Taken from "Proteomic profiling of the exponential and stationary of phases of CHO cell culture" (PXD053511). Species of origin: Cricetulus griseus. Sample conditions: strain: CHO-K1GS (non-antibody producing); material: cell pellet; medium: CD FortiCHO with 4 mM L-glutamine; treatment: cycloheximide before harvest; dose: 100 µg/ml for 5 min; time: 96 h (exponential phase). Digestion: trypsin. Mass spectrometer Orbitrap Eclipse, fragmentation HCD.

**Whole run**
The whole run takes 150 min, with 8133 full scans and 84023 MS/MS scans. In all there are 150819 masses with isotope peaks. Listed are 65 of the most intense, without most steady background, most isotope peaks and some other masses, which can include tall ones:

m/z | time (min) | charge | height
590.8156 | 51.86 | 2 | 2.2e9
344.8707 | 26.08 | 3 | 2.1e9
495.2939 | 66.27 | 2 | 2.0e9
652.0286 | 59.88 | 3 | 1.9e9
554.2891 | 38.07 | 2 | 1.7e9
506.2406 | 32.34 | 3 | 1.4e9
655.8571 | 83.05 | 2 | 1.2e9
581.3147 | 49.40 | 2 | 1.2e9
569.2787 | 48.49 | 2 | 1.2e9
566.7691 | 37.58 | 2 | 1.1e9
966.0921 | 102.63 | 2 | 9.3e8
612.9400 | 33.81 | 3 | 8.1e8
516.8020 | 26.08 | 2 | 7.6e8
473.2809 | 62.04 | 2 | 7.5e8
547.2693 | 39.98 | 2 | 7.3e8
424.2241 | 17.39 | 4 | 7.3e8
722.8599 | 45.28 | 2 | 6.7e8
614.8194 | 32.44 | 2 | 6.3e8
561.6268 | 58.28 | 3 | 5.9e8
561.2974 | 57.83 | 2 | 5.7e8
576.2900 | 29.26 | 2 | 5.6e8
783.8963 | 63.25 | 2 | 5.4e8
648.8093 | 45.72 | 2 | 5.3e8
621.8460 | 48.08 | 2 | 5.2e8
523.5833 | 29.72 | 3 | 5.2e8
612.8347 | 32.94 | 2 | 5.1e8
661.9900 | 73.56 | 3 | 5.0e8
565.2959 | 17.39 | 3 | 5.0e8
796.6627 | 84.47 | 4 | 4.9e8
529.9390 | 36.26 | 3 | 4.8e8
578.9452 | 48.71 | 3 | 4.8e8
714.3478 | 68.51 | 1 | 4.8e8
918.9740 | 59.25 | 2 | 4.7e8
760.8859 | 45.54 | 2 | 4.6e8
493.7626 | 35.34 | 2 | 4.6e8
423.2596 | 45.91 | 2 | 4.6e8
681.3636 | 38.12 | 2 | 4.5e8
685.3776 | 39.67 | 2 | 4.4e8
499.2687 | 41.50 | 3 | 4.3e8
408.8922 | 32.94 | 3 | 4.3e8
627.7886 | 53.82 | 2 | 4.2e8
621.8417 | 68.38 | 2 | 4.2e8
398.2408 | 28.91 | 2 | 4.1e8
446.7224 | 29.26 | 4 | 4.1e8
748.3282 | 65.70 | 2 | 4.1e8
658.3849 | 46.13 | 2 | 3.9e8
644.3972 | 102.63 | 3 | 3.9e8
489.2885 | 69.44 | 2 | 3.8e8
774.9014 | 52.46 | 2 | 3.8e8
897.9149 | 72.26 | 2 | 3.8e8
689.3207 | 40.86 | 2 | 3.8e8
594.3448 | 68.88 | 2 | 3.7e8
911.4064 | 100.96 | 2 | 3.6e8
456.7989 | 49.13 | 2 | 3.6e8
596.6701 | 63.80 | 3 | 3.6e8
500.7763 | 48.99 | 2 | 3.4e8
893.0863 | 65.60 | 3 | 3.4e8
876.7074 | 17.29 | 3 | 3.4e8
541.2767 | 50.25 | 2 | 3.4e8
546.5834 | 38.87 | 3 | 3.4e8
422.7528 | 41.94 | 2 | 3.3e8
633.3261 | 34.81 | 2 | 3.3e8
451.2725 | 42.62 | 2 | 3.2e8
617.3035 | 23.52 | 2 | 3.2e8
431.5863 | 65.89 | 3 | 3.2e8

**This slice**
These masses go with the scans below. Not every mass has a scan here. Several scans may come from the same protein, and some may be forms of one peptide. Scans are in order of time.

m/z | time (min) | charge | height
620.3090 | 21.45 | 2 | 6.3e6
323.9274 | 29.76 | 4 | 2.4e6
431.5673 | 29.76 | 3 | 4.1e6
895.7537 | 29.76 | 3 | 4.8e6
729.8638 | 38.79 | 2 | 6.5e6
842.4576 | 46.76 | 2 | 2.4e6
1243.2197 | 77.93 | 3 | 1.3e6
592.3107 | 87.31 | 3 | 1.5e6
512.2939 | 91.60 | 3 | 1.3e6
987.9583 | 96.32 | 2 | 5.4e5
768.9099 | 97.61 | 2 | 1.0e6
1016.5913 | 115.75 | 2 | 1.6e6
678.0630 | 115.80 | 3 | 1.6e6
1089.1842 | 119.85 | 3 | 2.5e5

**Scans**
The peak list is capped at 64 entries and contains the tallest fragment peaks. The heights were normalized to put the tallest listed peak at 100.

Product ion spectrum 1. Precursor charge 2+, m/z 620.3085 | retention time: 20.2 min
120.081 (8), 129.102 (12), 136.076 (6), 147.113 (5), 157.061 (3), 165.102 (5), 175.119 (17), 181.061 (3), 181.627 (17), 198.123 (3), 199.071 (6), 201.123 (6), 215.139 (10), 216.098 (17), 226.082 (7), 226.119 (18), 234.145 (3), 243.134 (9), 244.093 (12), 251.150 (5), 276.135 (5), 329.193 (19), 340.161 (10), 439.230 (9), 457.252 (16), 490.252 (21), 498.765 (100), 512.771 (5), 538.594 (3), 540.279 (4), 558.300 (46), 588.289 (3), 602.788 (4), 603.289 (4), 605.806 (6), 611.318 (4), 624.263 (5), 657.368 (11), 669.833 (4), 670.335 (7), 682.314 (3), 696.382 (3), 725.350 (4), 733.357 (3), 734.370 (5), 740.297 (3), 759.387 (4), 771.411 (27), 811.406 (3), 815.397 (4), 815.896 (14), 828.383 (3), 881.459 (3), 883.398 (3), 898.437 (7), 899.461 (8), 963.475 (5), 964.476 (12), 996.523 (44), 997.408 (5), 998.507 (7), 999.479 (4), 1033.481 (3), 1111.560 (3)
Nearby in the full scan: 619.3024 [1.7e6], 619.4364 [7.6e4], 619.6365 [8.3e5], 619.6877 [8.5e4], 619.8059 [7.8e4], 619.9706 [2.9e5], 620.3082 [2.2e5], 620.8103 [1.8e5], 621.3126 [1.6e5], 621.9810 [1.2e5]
Peak annotations: 175.119 = y1 +R; 329.193 = y3 +PG; 457.252 = y5 +GA; 558.300 = y6 +T; 657.368 = y7 +V; 771.411 = y8 +N; 899.461 = y9 +Q; 996.523 = y10 +P; 498.765 = y10++; 244.093 = b2 +NE; 682.314 = b6; 881.459 = y9-H2O; 490.252 = y10-NH3++; 226.082 = b2-H2O; 216.098 = a2; 198.123 = PQ-CO internal; 201.123 = VT internal; 226.119 = PQ internal; 340.161 = PQN internal; 439.230 = PQNV internal; 540.279 = PQNVT internal
Peptide candidates:
1) NEPQNVTGAPGR | secure
From: small monomeric GTPase (Rab5c, G3HLW5)

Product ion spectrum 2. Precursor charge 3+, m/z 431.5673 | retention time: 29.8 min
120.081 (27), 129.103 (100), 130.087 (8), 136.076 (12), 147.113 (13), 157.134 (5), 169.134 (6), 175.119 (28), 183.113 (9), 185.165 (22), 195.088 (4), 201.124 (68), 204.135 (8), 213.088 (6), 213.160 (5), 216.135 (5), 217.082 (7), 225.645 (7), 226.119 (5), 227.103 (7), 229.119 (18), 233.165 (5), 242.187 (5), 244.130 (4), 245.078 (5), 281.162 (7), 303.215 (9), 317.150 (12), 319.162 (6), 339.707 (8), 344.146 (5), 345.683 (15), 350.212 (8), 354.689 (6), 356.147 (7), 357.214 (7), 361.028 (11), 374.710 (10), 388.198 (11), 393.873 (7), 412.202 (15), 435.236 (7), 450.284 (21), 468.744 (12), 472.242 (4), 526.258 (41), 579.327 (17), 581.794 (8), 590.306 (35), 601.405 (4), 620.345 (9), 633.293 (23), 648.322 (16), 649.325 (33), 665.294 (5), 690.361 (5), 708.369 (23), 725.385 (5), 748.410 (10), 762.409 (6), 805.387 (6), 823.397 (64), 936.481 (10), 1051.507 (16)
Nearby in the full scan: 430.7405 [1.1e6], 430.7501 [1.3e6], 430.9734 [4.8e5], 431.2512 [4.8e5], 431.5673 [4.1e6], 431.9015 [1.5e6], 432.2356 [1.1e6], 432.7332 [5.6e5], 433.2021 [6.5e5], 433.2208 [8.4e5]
Peak annotations: 175.119 = y1 +R; 303.215 = y2 +K; 450.284 = y3 +F; 225.645 = y3++; 579.327 = y4 +E; 708.369 = y5 +E; 354.689 = y5++; 823.397 = y6 +D; 412.202 = y6++; 936.481 = y7 +I; 468.744 = y7++; 1051.507 = y8 +D; 526.258 = y8++; 590.306 = y9++ +K; 393.873 = y9+++; 242.187 = b2 +LK; 357.214 = b3 +D; 281.162 = y4-H2O++; 690.361 = y5-H2O; 345.683 = y5-H2O++; 805.387 = y6-H2O; 581.794 = y9-NH3++; 201.124 = DI-CO internal; 216.135 = KD-CO internal; 217.082 = DE-CO internal; 229.119 = DI internal; 244.130 = KD internal; 245.078 = DE internal; 344.146 = DID internal; 472.242 = KDID internal; 120.081 = imm F
Peptide candidates:
1) LKDIDEEFKR | secure
From: Atlastin GTPase 2 (Atl2, A0A8C2LQD1)

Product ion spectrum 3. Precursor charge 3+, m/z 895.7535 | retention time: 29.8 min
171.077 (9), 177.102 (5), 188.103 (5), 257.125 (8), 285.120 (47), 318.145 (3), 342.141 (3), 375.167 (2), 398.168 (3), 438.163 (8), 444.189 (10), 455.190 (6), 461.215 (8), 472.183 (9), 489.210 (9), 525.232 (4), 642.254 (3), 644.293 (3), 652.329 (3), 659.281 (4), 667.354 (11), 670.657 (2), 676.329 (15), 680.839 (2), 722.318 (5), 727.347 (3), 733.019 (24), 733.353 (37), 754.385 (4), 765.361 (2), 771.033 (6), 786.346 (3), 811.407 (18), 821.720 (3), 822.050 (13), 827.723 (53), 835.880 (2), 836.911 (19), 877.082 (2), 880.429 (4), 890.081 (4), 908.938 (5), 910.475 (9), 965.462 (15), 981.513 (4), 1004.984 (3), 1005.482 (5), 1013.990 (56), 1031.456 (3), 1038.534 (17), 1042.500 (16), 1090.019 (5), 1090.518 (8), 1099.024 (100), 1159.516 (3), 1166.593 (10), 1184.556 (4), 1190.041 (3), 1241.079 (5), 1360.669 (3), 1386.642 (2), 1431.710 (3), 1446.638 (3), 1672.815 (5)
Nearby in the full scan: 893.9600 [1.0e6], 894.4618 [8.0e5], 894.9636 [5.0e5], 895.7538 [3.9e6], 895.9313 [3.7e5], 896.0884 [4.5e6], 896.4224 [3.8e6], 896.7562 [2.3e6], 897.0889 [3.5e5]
Peak annotations: none
Peptide candidates: not identified

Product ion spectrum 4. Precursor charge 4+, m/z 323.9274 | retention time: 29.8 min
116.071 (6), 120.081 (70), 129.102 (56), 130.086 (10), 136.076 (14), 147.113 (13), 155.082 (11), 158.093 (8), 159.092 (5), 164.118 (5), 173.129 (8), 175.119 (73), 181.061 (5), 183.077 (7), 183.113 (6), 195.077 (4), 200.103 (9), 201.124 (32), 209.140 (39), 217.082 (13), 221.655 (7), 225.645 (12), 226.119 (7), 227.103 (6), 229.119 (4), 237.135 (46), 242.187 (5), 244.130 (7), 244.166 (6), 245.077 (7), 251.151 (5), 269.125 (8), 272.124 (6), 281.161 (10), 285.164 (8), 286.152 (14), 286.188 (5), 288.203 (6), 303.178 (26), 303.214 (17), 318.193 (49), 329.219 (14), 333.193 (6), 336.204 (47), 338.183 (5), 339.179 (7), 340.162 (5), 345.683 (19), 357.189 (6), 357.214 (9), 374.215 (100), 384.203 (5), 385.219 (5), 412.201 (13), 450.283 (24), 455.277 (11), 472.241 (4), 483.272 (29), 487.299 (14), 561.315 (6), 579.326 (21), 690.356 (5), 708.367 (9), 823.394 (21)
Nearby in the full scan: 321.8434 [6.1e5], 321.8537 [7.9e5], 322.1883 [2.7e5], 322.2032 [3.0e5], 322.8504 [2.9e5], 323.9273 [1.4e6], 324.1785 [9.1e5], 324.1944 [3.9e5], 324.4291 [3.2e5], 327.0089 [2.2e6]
The same neutral mass as scan 2, at another charge and at about the same time. Shared peaks include scan 2's y1, y2, y3, y3++, y4, y5, y6 and y6++.
Peak annotations: 175.119 = y1 +R; 303.214 = y2 +K; 450.283 = y3 +F; 225.645 = y3++; 579.326 = y4 +E; 708.367 = y5 +E; 823.394 = y6 +D; 412.201 = y6++; 242.187 = b2 +LK; 357.214 = b3 +D; 158.093 = y1-NH3; 286.188 = y2-NH3; 561.315 = y4-H2O; 281.161 = y4-H2O++; 690.356 = y5-H2O; 345.683 = y5-H2O++; 329.219 = a3; 472.241 = KDID internal; 120.081 = imm F
Peptide candidates:
1) LKDIDEEFKR | secure
From: Atlastin GTPase 2 (Atl2, A0A8C2LQD1)

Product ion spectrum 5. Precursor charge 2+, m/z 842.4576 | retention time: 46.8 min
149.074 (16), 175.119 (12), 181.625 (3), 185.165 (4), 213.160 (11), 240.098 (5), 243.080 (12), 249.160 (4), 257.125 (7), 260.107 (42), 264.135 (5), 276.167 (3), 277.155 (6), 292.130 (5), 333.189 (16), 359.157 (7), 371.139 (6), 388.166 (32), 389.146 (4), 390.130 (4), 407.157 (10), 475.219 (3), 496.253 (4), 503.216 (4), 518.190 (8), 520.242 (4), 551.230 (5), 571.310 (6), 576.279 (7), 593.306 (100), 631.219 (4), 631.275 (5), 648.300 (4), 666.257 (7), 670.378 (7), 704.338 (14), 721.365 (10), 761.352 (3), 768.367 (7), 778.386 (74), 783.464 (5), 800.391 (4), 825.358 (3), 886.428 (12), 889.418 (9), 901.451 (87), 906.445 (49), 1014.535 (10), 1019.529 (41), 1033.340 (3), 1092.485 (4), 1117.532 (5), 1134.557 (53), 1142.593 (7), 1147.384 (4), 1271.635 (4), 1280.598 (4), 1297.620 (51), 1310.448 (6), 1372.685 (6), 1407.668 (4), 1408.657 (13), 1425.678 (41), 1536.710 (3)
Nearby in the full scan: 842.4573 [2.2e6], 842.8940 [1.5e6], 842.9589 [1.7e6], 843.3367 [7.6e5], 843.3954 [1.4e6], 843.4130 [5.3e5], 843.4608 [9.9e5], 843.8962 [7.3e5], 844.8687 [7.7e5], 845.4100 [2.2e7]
Peak annotations: 175.119 = y1 +R; 901.451 = y9; 1014.535 = y10 +I; 1142.593 = y11 +Q; 1271.635 = y12 +E; 1372.685 = y13 +T; 213.160 = b2 +VL; 670.378 = b6; 783.464 = b7 +I; 185.165 = a2
Peptide candidates:
1) VLVTEQIPASSGQAQR | probable
From: non-specific serine/threonine protein kinase (Aurka, A0A8C2MAH7)
Another precursor seems to contribute: MQQYDLQGQPYGTR (2+, m/z 842.89): 260.107 = b2; 276.167 = y2; 333.189 = y3; 388.166 = b3; 496.253 = y4; 551.230 = b4; 593.306 = y5; 666.257 = b5; 721.365 = y6; 778.386 = y7; 906.445 = y8; 1019.529 = y9; 1092.485 = b9; 1134.557 = y10; 1297.620 = y11; 1425.678 = y12

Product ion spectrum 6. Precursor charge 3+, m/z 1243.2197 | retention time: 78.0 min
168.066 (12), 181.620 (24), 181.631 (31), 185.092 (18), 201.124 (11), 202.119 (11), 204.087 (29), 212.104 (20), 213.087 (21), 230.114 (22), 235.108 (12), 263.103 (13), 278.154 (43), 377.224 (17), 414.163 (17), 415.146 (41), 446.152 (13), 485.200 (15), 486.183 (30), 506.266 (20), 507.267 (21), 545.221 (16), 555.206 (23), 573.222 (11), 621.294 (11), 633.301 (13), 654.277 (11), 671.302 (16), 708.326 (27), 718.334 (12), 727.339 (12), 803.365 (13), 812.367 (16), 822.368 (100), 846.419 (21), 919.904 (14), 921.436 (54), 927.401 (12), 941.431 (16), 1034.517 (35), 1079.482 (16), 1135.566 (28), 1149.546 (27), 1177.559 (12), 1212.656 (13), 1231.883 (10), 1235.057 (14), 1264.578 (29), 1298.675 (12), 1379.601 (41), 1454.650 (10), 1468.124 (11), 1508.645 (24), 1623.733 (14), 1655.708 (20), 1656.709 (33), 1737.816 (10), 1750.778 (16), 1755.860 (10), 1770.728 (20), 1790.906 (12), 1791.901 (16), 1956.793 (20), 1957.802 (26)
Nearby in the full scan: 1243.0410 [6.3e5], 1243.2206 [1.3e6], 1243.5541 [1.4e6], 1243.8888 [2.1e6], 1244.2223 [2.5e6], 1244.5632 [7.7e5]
Peak annotations: 278.154 = y2 +MK; 377.224 = y3 +V; 506.266 = y4 +E; 621.294 = y5 +D; 708.326 = y6 +S; 822.368 = y7 +N; 921.436 = y8 +V; 1034.517 = y9 +L; 1149.546 = y10 +D; 1264.578 = y11 +D; 1379.601 = y12 +D; 1508.645 = y13 +E; 1655.708 = y14 +F; 1770.728 = y15 +D; 1956.793 = y17 +GE; 230.114 = b2 +QT; 212.104 = b2-H2O; 213.087 = b2-NH3; 414.163 = b4-H2O; 415.146 = b4-NH3; 485.200 = b5-H2O; 486.183 = b5-NH3; 573.222 = b6-NH3; 671.302 = b7-H2O; 941.431 = b10-H2O; 1079.482 = b11-NH3; 1177.559 = b12-H2O; 633.301 = b13-NH3++; 727.339 = b15-NH3++; 202.119 = a2; 201.124 = SL internal; 235.108 = DF-CO internal; 263.103 = DF internal; 446.152 = NSDE internal; 1656.709 = y14 isotope; 1957.802 = y17 isotope
Peptide candidates:
1) QTSDASVGVNHVSSTTSLGEDFEDDDLVNSDEVMK | probable
From: Atlastin GTPase 2 (Atl2, A0A8C2LQD1)

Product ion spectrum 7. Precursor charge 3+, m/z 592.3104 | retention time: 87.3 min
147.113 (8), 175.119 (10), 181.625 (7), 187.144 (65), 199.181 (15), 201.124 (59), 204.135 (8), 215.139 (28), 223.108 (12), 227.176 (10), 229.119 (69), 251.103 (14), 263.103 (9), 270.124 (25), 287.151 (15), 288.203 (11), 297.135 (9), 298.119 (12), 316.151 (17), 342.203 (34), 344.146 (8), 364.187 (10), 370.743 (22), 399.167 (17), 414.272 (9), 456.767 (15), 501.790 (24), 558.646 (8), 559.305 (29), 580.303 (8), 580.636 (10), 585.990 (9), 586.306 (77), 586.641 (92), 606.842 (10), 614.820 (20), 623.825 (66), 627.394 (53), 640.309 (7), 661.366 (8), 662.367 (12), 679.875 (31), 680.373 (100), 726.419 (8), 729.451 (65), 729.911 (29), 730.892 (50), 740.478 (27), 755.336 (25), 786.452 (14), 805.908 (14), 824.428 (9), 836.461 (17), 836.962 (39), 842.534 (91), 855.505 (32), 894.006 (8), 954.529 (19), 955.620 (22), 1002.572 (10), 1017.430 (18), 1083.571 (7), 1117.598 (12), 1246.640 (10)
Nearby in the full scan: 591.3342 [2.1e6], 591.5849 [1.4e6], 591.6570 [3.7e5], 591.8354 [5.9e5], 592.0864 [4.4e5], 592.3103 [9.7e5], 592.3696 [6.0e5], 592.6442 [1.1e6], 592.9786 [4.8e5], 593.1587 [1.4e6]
Peak annotations: 147.113 = y1 +K; 204.135 = y2 +G; 414.272 = y4 +PL; 627.394 = y6 +GR; 740.478 = y7 +I; 370.743 = y7++; 855.505 = y8 +D; 1002.572 = y9 +F; 501.790 = y9++; 1117.598 = y10 +D; 559.305 = y10++; 1246.640 = y11 +E; 623.825 = y11++; 680.373 = y12++ +L; 730.892 = y13++ +T; 614.820 = y11-H2O++; 297.135 = b2-H2O; 298.119 = b2-NH3; 399.167 = b3-NH3; 640.309 = b5-H2O; 755.336 = b6-H2O; 1017.430 = b8-H2O; 805.908 = b14-H2O++; 287.151 = a2; 586.306 = prec-H2O+++; 187.144 = TL-CO internal; 215.139 = TL internal; 263.103 = DF internal; 586.641 = prec-H2O+++ isotope
Peptide candidates:
1) QWTLEDFDIGRPLGK | secure
From: non-specific serine/threonine protein kinase (Aurka, A0A8C2MAH7)
Another precursor seems to contribute: DLIITPATVLK (2+, m/z 592.37): 229.119 = b2; 342.203 = b3; 729.451 = y7; 842.534 = y8; 955.620 = y9

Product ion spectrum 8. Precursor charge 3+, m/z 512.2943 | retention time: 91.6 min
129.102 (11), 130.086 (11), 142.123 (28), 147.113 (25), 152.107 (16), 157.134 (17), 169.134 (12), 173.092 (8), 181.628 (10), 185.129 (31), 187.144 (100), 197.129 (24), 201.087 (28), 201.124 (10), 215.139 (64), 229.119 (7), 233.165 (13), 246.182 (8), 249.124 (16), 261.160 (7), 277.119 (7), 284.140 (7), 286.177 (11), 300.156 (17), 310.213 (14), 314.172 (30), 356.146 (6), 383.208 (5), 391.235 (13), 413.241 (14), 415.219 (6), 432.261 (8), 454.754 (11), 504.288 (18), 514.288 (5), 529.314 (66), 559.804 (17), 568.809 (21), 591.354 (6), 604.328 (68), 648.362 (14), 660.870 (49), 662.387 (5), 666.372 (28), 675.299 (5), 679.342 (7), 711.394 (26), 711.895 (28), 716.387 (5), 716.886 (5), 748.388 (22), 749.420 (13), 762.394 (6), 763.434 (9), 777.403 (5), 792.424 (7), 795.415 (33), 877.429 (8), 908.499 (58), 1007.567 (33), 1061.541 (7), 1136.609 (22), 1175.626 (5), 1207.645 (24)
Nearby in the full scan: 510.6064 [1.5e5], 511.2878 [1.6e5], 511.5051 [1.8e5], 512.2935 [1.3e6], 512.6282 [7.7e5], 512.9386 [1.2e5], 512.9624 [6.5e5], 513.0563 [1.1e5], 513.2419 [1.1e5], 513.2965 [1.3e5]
Peak annotations: 147.113 = y1 +K; 246.182 = y2 +V; 432.261 = y3 +W; 529.314 = y4 +P; 666.372 = y5 +H; 795.415 = y6 +E; 908.499 = y7 +L; 454.754 = y7++; 1007.567 = y8 +V; 504.288 = y8++; 1136.609 = y9 +E; 568.809 = y9++; 1207.645 = y10 +A; 604.328 = y10++; 660.870 = y11++ +L; 711.394 = y12++ +T; 215.139 = b2 +LT; 129.102 = y1-H2O; 130.086 = y1-NH3; 777.403 = y6-H2O; 559.804 = y9-H2O++; 197.129 = b2-H2O; 310.213 = b3-H2O; 187.144 = a2; 157.134 = LA-CO internal; 173.092 = AE-CO internal; 185.129 = LA internal; 201.087 = AE internal; 201.124 = EV-CO internal; 229.119 = EV internal; 284.140 = PW internal; 286.177 = TLA internal; 300.156 = AEV internal; 314.172 = LAE internal; 383.208 = PWV internal; 413.241 = LAEV internal; 415.219 = TLAE internal; 711.895 = y12++ isotope
Peptide candidates:
1) LTLAEVLEHPWVK | secure
From: non-specific serine/threonine protein kinase (Aurka, A0A8C2MAH7)

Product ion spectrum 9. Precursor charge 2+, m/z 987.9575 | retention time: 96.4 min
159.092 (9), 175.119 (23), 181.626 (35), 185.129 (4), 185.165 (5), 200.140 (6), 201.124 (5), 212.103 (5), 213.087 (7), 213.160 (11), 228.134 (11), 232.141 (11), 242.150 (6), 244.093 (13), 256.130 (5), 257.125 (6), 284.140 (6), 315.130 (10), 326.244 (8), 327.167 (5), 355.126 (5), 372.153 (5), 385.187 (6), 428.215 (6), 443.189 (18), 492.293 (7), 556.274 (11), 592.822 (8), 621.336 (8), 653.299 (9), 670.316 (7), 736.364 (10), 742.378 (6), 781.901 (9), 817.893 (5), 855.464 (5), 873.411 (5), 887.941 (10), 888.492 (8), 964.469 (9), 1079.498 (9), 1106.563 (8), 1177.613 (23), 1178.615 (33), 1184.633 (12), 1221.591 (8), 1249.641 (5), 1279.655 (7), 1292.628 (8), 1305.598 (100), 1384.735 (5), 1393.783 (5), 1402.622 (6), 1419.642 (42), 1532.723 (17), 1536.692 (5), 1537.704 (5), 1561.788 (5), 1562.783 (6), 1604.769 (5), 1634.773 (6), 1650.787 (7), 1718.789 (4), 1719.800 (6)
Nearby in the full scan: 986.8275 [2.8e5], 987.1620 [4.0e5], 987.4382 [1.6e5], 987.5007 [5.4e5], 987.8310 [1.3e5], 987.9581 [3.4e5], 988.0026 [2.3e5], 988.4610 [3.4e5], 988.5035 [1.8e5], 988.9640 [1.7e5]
Peak annotations: 175.119 = y1 +R; 232.141 = y2 +G; 492.293 = y4 +FL; 621.336 = y5 +E; 736.364 = y6 +D; 964.469 = y8 +EV; 1079.498 = y9 +D; 1305.598 = y11 +PE; 653.299 = y11++; 1419.642 = y12 +N; 1532.723 = y13 +L; 1718.789 = y15 +DA; 257.125 = b3 +GAQ; 372.153 = b4 +D; 443.189 = b5 +A; 556.274 = b6 +L; 670.316 = b7 +N; 1402.622 = y12-NH3; 355.126 = b4-NH3; 185.129 = AL internal; 200.140 = LN-CO internal; 212.103 = NP internal; 228.134 = LN internal; 244.093 = QD internal; 315.130 = AQD internal; 428.215 = QDAL internal; 1719.800 = y15 isotope
Peptide candidates:
1) GAQDALNPEDEVDEFLGR | secure
From: Adenylate cyclase type 6 (Adcy6, A0A8C2LFJ4)

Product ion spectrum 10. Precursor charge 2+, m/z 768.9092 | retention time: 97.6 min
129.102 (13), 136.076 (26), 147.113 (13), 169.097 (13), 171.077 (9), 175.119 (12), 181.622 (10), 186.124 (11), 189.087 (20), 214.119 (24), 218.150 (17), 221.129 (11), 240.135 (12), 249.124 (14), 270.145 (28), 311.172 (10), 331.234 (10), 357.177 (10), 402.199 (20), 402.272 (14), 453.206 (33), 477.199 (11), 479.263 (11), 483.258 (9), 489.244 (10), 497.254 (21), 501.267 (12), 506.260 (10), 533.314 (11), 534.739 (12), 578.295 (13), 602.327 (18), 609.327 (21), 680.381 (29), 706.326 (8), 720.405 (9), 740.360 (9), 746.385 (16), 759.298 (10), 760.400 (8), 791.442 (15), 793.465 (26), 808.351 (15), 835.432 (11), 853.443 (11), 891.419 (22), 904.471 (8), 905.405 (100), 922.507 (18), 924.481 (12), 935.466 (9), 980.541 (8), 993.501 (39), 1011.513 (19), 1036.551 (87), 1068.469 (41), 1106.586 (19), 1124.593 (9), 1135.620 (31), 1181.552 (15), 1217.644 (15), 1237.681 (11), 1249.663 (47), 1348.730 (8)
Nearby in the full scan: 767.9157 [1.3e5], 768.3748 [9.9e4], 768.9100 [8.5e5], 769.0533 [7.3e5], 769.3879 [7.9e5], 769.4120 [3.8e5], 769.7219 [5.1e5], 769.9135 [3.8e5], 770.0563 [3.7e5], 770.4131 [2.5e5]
Peak annotations: 147.113 = y1 +K; 218.150 = y2 +A; 331.234 = y3 +I; 402.272 = y4 +A; 533.314 = y5 +M; 680.381 = y6 +F; 793.465 = y7 +I; 922.507 = y8 +E; 1036.551 = y9 +N; 1135.620 = y10 +V; 1249.663 = y11 +N; 1348.730 = y12 +V; 189.087 = b2 +TS; 402.199 = b4 +VN; 501.267 = b5 +V; 129.102 = y1-H2O; 171.077 = b2-H2O; 270.145 = b3-H2O; 483.258 = b5-H2O; 760.400 = prec-NH3++; 357.177 = NEI internal
Peptide candidates:
1) TSVNVNEIFMAIAK | secure
From: a variant or close relative of small monomeric GTPase (Rab5c, G3HLW5)
Another precursor seems to contribute: SIHSLDSLASLLYPGC(+57.02)DTLDK (3+, m/z 769.05): 740.360 = b7; 808.351 = y7; 853.443 = b8; 905.405 = y8; 924.481 = b9; 1011.513 = b10; 1068.469 = y9; 1124.593 = b11; 1181.552 = y10; 1237.681 = b12

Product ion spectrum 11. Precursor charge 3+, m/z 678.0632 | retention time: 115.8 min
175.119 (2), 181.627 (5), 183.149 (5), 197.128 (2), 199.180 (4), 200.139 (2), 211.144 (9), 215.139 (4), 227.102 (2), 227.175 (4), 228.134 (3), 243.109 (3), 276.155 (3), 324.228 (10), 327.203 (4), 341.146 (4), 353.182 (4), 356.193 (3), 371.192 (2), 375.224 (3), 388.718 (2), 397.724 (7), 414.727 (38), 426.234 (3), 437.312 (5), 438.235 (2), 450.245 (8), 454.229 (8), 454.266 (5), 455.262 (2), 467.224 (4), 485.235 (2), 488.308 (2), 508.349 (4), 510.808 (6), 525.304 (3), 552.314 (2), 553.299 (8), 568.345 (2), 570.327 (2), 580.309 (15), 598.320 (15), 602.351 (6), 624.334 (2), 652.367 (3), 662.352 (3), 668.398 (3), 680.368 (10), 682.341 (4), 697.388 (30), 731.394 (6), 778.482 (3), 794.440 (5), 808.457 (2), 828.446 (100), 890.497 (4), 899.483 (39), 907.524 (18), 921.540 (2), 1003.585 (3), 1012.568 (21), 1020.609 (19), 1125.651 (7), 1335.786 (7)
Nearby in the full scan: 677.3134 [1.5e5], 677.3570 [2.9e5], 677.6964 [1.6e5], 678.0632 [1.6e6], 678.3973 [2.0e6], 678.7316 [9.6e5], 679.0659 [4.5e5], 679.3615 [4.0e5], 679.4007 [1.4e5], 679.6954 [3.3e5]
Peak annotations: 276.155 = y2 +EK; 375.224 = y3 +V; 488.308 = y4 +L; 602.351 = y5 +N; 731.394 = y6 +E; 828.446 = y7 +P; 414.727 = y7++; 899.483 = y8 +A; 450.245 = y8++; 1012.568 = y9 +L; 1125.651 = y10 +L; 1335.786 = y12 +PL; 668.398 = y12++; 371.192 = b3 +ELQ; 485.235 = b4 +N; 598.320 = b5 +L; 697.388 = b6 +V; 794.440 = b7 +P; 907.524 = b8 +L; 1020.609 = b9 +L; 353.182 = b3-H2O; 467.224 = b4-H2O; 580.309 = b5-H2O; 680.368 = b6-NH3; 890.497 = b8-NH3; 1003.585 = b9-NH3; 215.139 = a2; 570.327 = a5; 183.149 = PL-CO internal; 197.128 = VP internal; 199.180 = LL-CO internal; 200.139 = NL-CO internal; 211.144 = PL internal; 227.102 = PE internal; 227.175 = LL internal; 228.134 = NL internal; 243.109 = QN internal; 324.228 = PLL internal; 327.203 = NLV internal; 341.146 = PEN internal; 356.193 = LQN internal; 437.312 = PLLL internal; 454.229 = PENL internal; 455.262 = QNLV internal; 508.349 = PLLLA internal; 553.299 = PENLV internal; 682.341 = PENLVE internal
Peptide candidates:
1) ELQNLVPLLLAPENLVEK | secure
From: Atlastin GTPase 2 (Atl2, A0A8C2LQD1)

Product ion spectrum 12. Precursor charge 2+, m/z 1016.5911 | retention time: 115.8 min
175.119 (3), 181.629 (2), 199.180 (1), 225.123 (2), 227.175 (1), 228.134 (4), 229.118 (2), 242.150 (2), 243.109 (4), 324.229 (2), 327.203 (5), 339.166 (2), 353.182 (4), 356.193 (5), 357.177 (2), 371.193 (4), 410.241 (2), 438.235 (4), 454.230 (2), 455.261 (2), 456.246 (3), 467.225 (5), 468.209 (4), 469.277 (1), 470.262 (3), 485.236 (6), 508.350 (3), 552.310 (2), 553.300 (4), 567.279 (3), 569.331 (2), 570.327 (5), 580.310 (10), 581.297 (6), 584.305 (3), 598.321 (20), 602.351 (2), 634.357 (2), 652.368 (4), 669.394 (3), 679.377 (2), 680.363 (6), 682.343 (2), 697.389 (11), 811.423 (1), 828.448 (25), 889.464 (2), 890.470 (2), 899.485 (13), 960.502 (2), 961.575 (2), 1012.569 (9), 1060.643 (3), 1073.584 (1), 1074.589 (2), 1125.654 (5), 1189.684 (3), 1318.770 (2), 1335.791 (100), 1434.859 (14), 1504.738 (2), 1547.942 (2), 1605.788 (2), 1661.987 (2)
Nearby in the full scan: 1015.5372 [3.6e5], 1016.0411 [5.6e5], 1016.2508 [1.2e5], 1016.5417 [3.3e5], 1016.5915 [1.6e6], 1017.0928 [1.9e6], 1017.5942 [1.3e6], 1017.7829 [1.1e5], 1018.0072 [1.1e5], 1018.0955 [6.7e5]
The same neutral mass as scan 11, in a different charge state and at about the same time. The peaks in common include scan 11's b5, b6, y5, y7, y8, y9, y10 and y12.
Peak annotations: 602.351 = y5; 828.448 = y7 +PE; 899.485 = y8 +A; 1012.569 = y9 +L; 1125.654 = y10 +L; 1335.791 = y12 +PL; 1434.859 = y13 +V; 1547.942 = y14 +L; 1661.987 = y15 +N; 371.193 = b3 +ELQ; 485.236 = b4 +N; 598.321 = b5 +L; 697.389 = b6 +V; 811.423 = y7-NH3; 1318.770 = y12-NH3; 225.123 = b2-H2O; 353.182 = b3-H2O; 467.225 = b4-H2O; 468.209 = b4-NH3; 580.310 = b5-H2O; 581.297 = b5-NH3; 679.377 = b6-H2O; 680.363 = b6-NH3; 570.327 = a5; 669.394 = a6; 199.180 = LL-CO internal; 227.175 = LL internal; 228.134 = NL internal; 229.118 = VE internal; 242.150 = LQ internal; 243.109 = QN internal; 324.229 = PLL internal; 327.203 = NLV internal; 339.166 = ENL-H2O internal; 356.193 = LQN internal; 357.177 = ENL internal; 454.230 = PENL internal; 455.261 = QNLV internal; 456.246 = ENLV internal; 469.277 = LQNL internal; 508.350 = PLLLA internal; 553.300 = PENLV internal; 682.343 = PENLVE internal
Peptide candidates:
1) ELQNLVPLLLAPENLVEK | secure
From: Atlastin GTPase 2 (Atl2, A0A8C2LQD1)

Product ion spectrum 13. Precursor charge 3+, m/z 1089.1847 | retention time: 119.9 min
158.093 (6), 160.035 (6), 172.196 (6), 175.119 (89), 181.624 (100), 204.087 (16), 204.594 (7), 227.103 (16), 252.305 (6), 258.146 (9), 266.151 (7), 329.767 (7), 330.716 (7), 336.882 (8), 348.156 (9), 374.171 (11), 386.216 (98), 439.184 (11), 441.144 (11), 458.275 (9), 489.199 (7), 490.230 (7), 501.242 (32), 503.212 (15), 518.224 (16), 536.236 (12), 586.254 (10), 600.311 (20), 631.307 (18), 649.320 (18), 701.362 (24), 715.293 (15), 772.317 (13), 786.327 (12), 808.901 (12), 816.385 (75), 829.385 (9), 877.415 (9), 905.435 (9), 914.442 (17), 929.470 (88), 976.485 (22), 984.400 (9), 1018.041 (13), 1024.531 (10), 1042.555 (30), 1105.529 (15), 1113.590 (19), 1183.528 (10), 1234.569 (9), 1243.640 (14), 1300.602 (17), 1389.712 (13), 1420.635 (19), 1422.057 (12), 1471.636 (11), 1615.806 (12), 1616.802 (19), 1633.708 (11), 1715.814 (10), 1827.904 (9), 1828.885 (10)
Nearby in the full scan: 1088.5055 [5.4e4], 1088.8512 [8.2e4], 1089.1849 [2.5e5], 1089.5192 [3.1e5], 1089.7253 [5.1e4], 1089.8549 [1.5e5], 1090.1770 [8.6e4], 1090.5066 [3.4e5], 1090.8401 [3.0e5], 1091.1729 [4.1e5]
Peak annotations: none
Peptide candidates: unassigned

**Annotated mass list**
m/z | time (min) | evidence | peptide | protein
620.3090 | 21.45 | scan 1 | NEPQNVTGAPGR | Rab5c
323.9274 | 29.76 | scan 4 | LKDIDEEFKR | Atl2
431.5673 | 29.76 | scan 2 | LKDIDEEFKR | Atl2
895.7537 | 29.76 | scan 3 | no label | -
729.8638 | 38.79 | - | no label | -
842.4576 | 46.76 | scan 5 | VLVTEQIPASSGQAQR | Aurka
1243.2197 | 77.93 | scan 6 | QTSDASVGVNHVSSTTSLGEDFEDDDLVNSDEVMK | Atl2
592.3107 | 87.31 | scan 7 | QWTLEDFDIGRPLGK | Aurka
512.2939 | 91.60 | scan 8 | LTLAEVLEHPWVK | Aurka
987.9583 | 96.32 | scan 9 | GAQDALNPEDEVDEFLGR | Adcy6
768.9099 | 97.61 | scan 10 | TSVNVNEIFMAIAK | a variant or close relative of Rab5c
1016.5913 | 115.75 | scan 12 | ELQNLVPLLLAPENLVEK | Atl2
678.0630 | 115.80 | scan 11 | ELQNLVPLLLAPENLVEK | Atl2
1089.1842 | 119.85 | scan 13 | no label | -

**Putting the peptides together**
- Scans 1 and 10: 2 peptides of small monomeric GTPase (Rab5c, G3HLW5) or of its close relatives.
- Scans 2, 4, 6, 11 and 12: 3 peptides of Atlastin GTPase 2 (Atl2, A0A8C2LQD1). These scans cover residues 22-56 and 313-340 of its 583 residues.
- Scans 5, 7 and 8: 3 peptides of non-specific serine/threonine protein kinase (Aurka, A0A8C2MAH7). These scans cover residues 46-61, 137-151 and 382-394 of its 414 residues.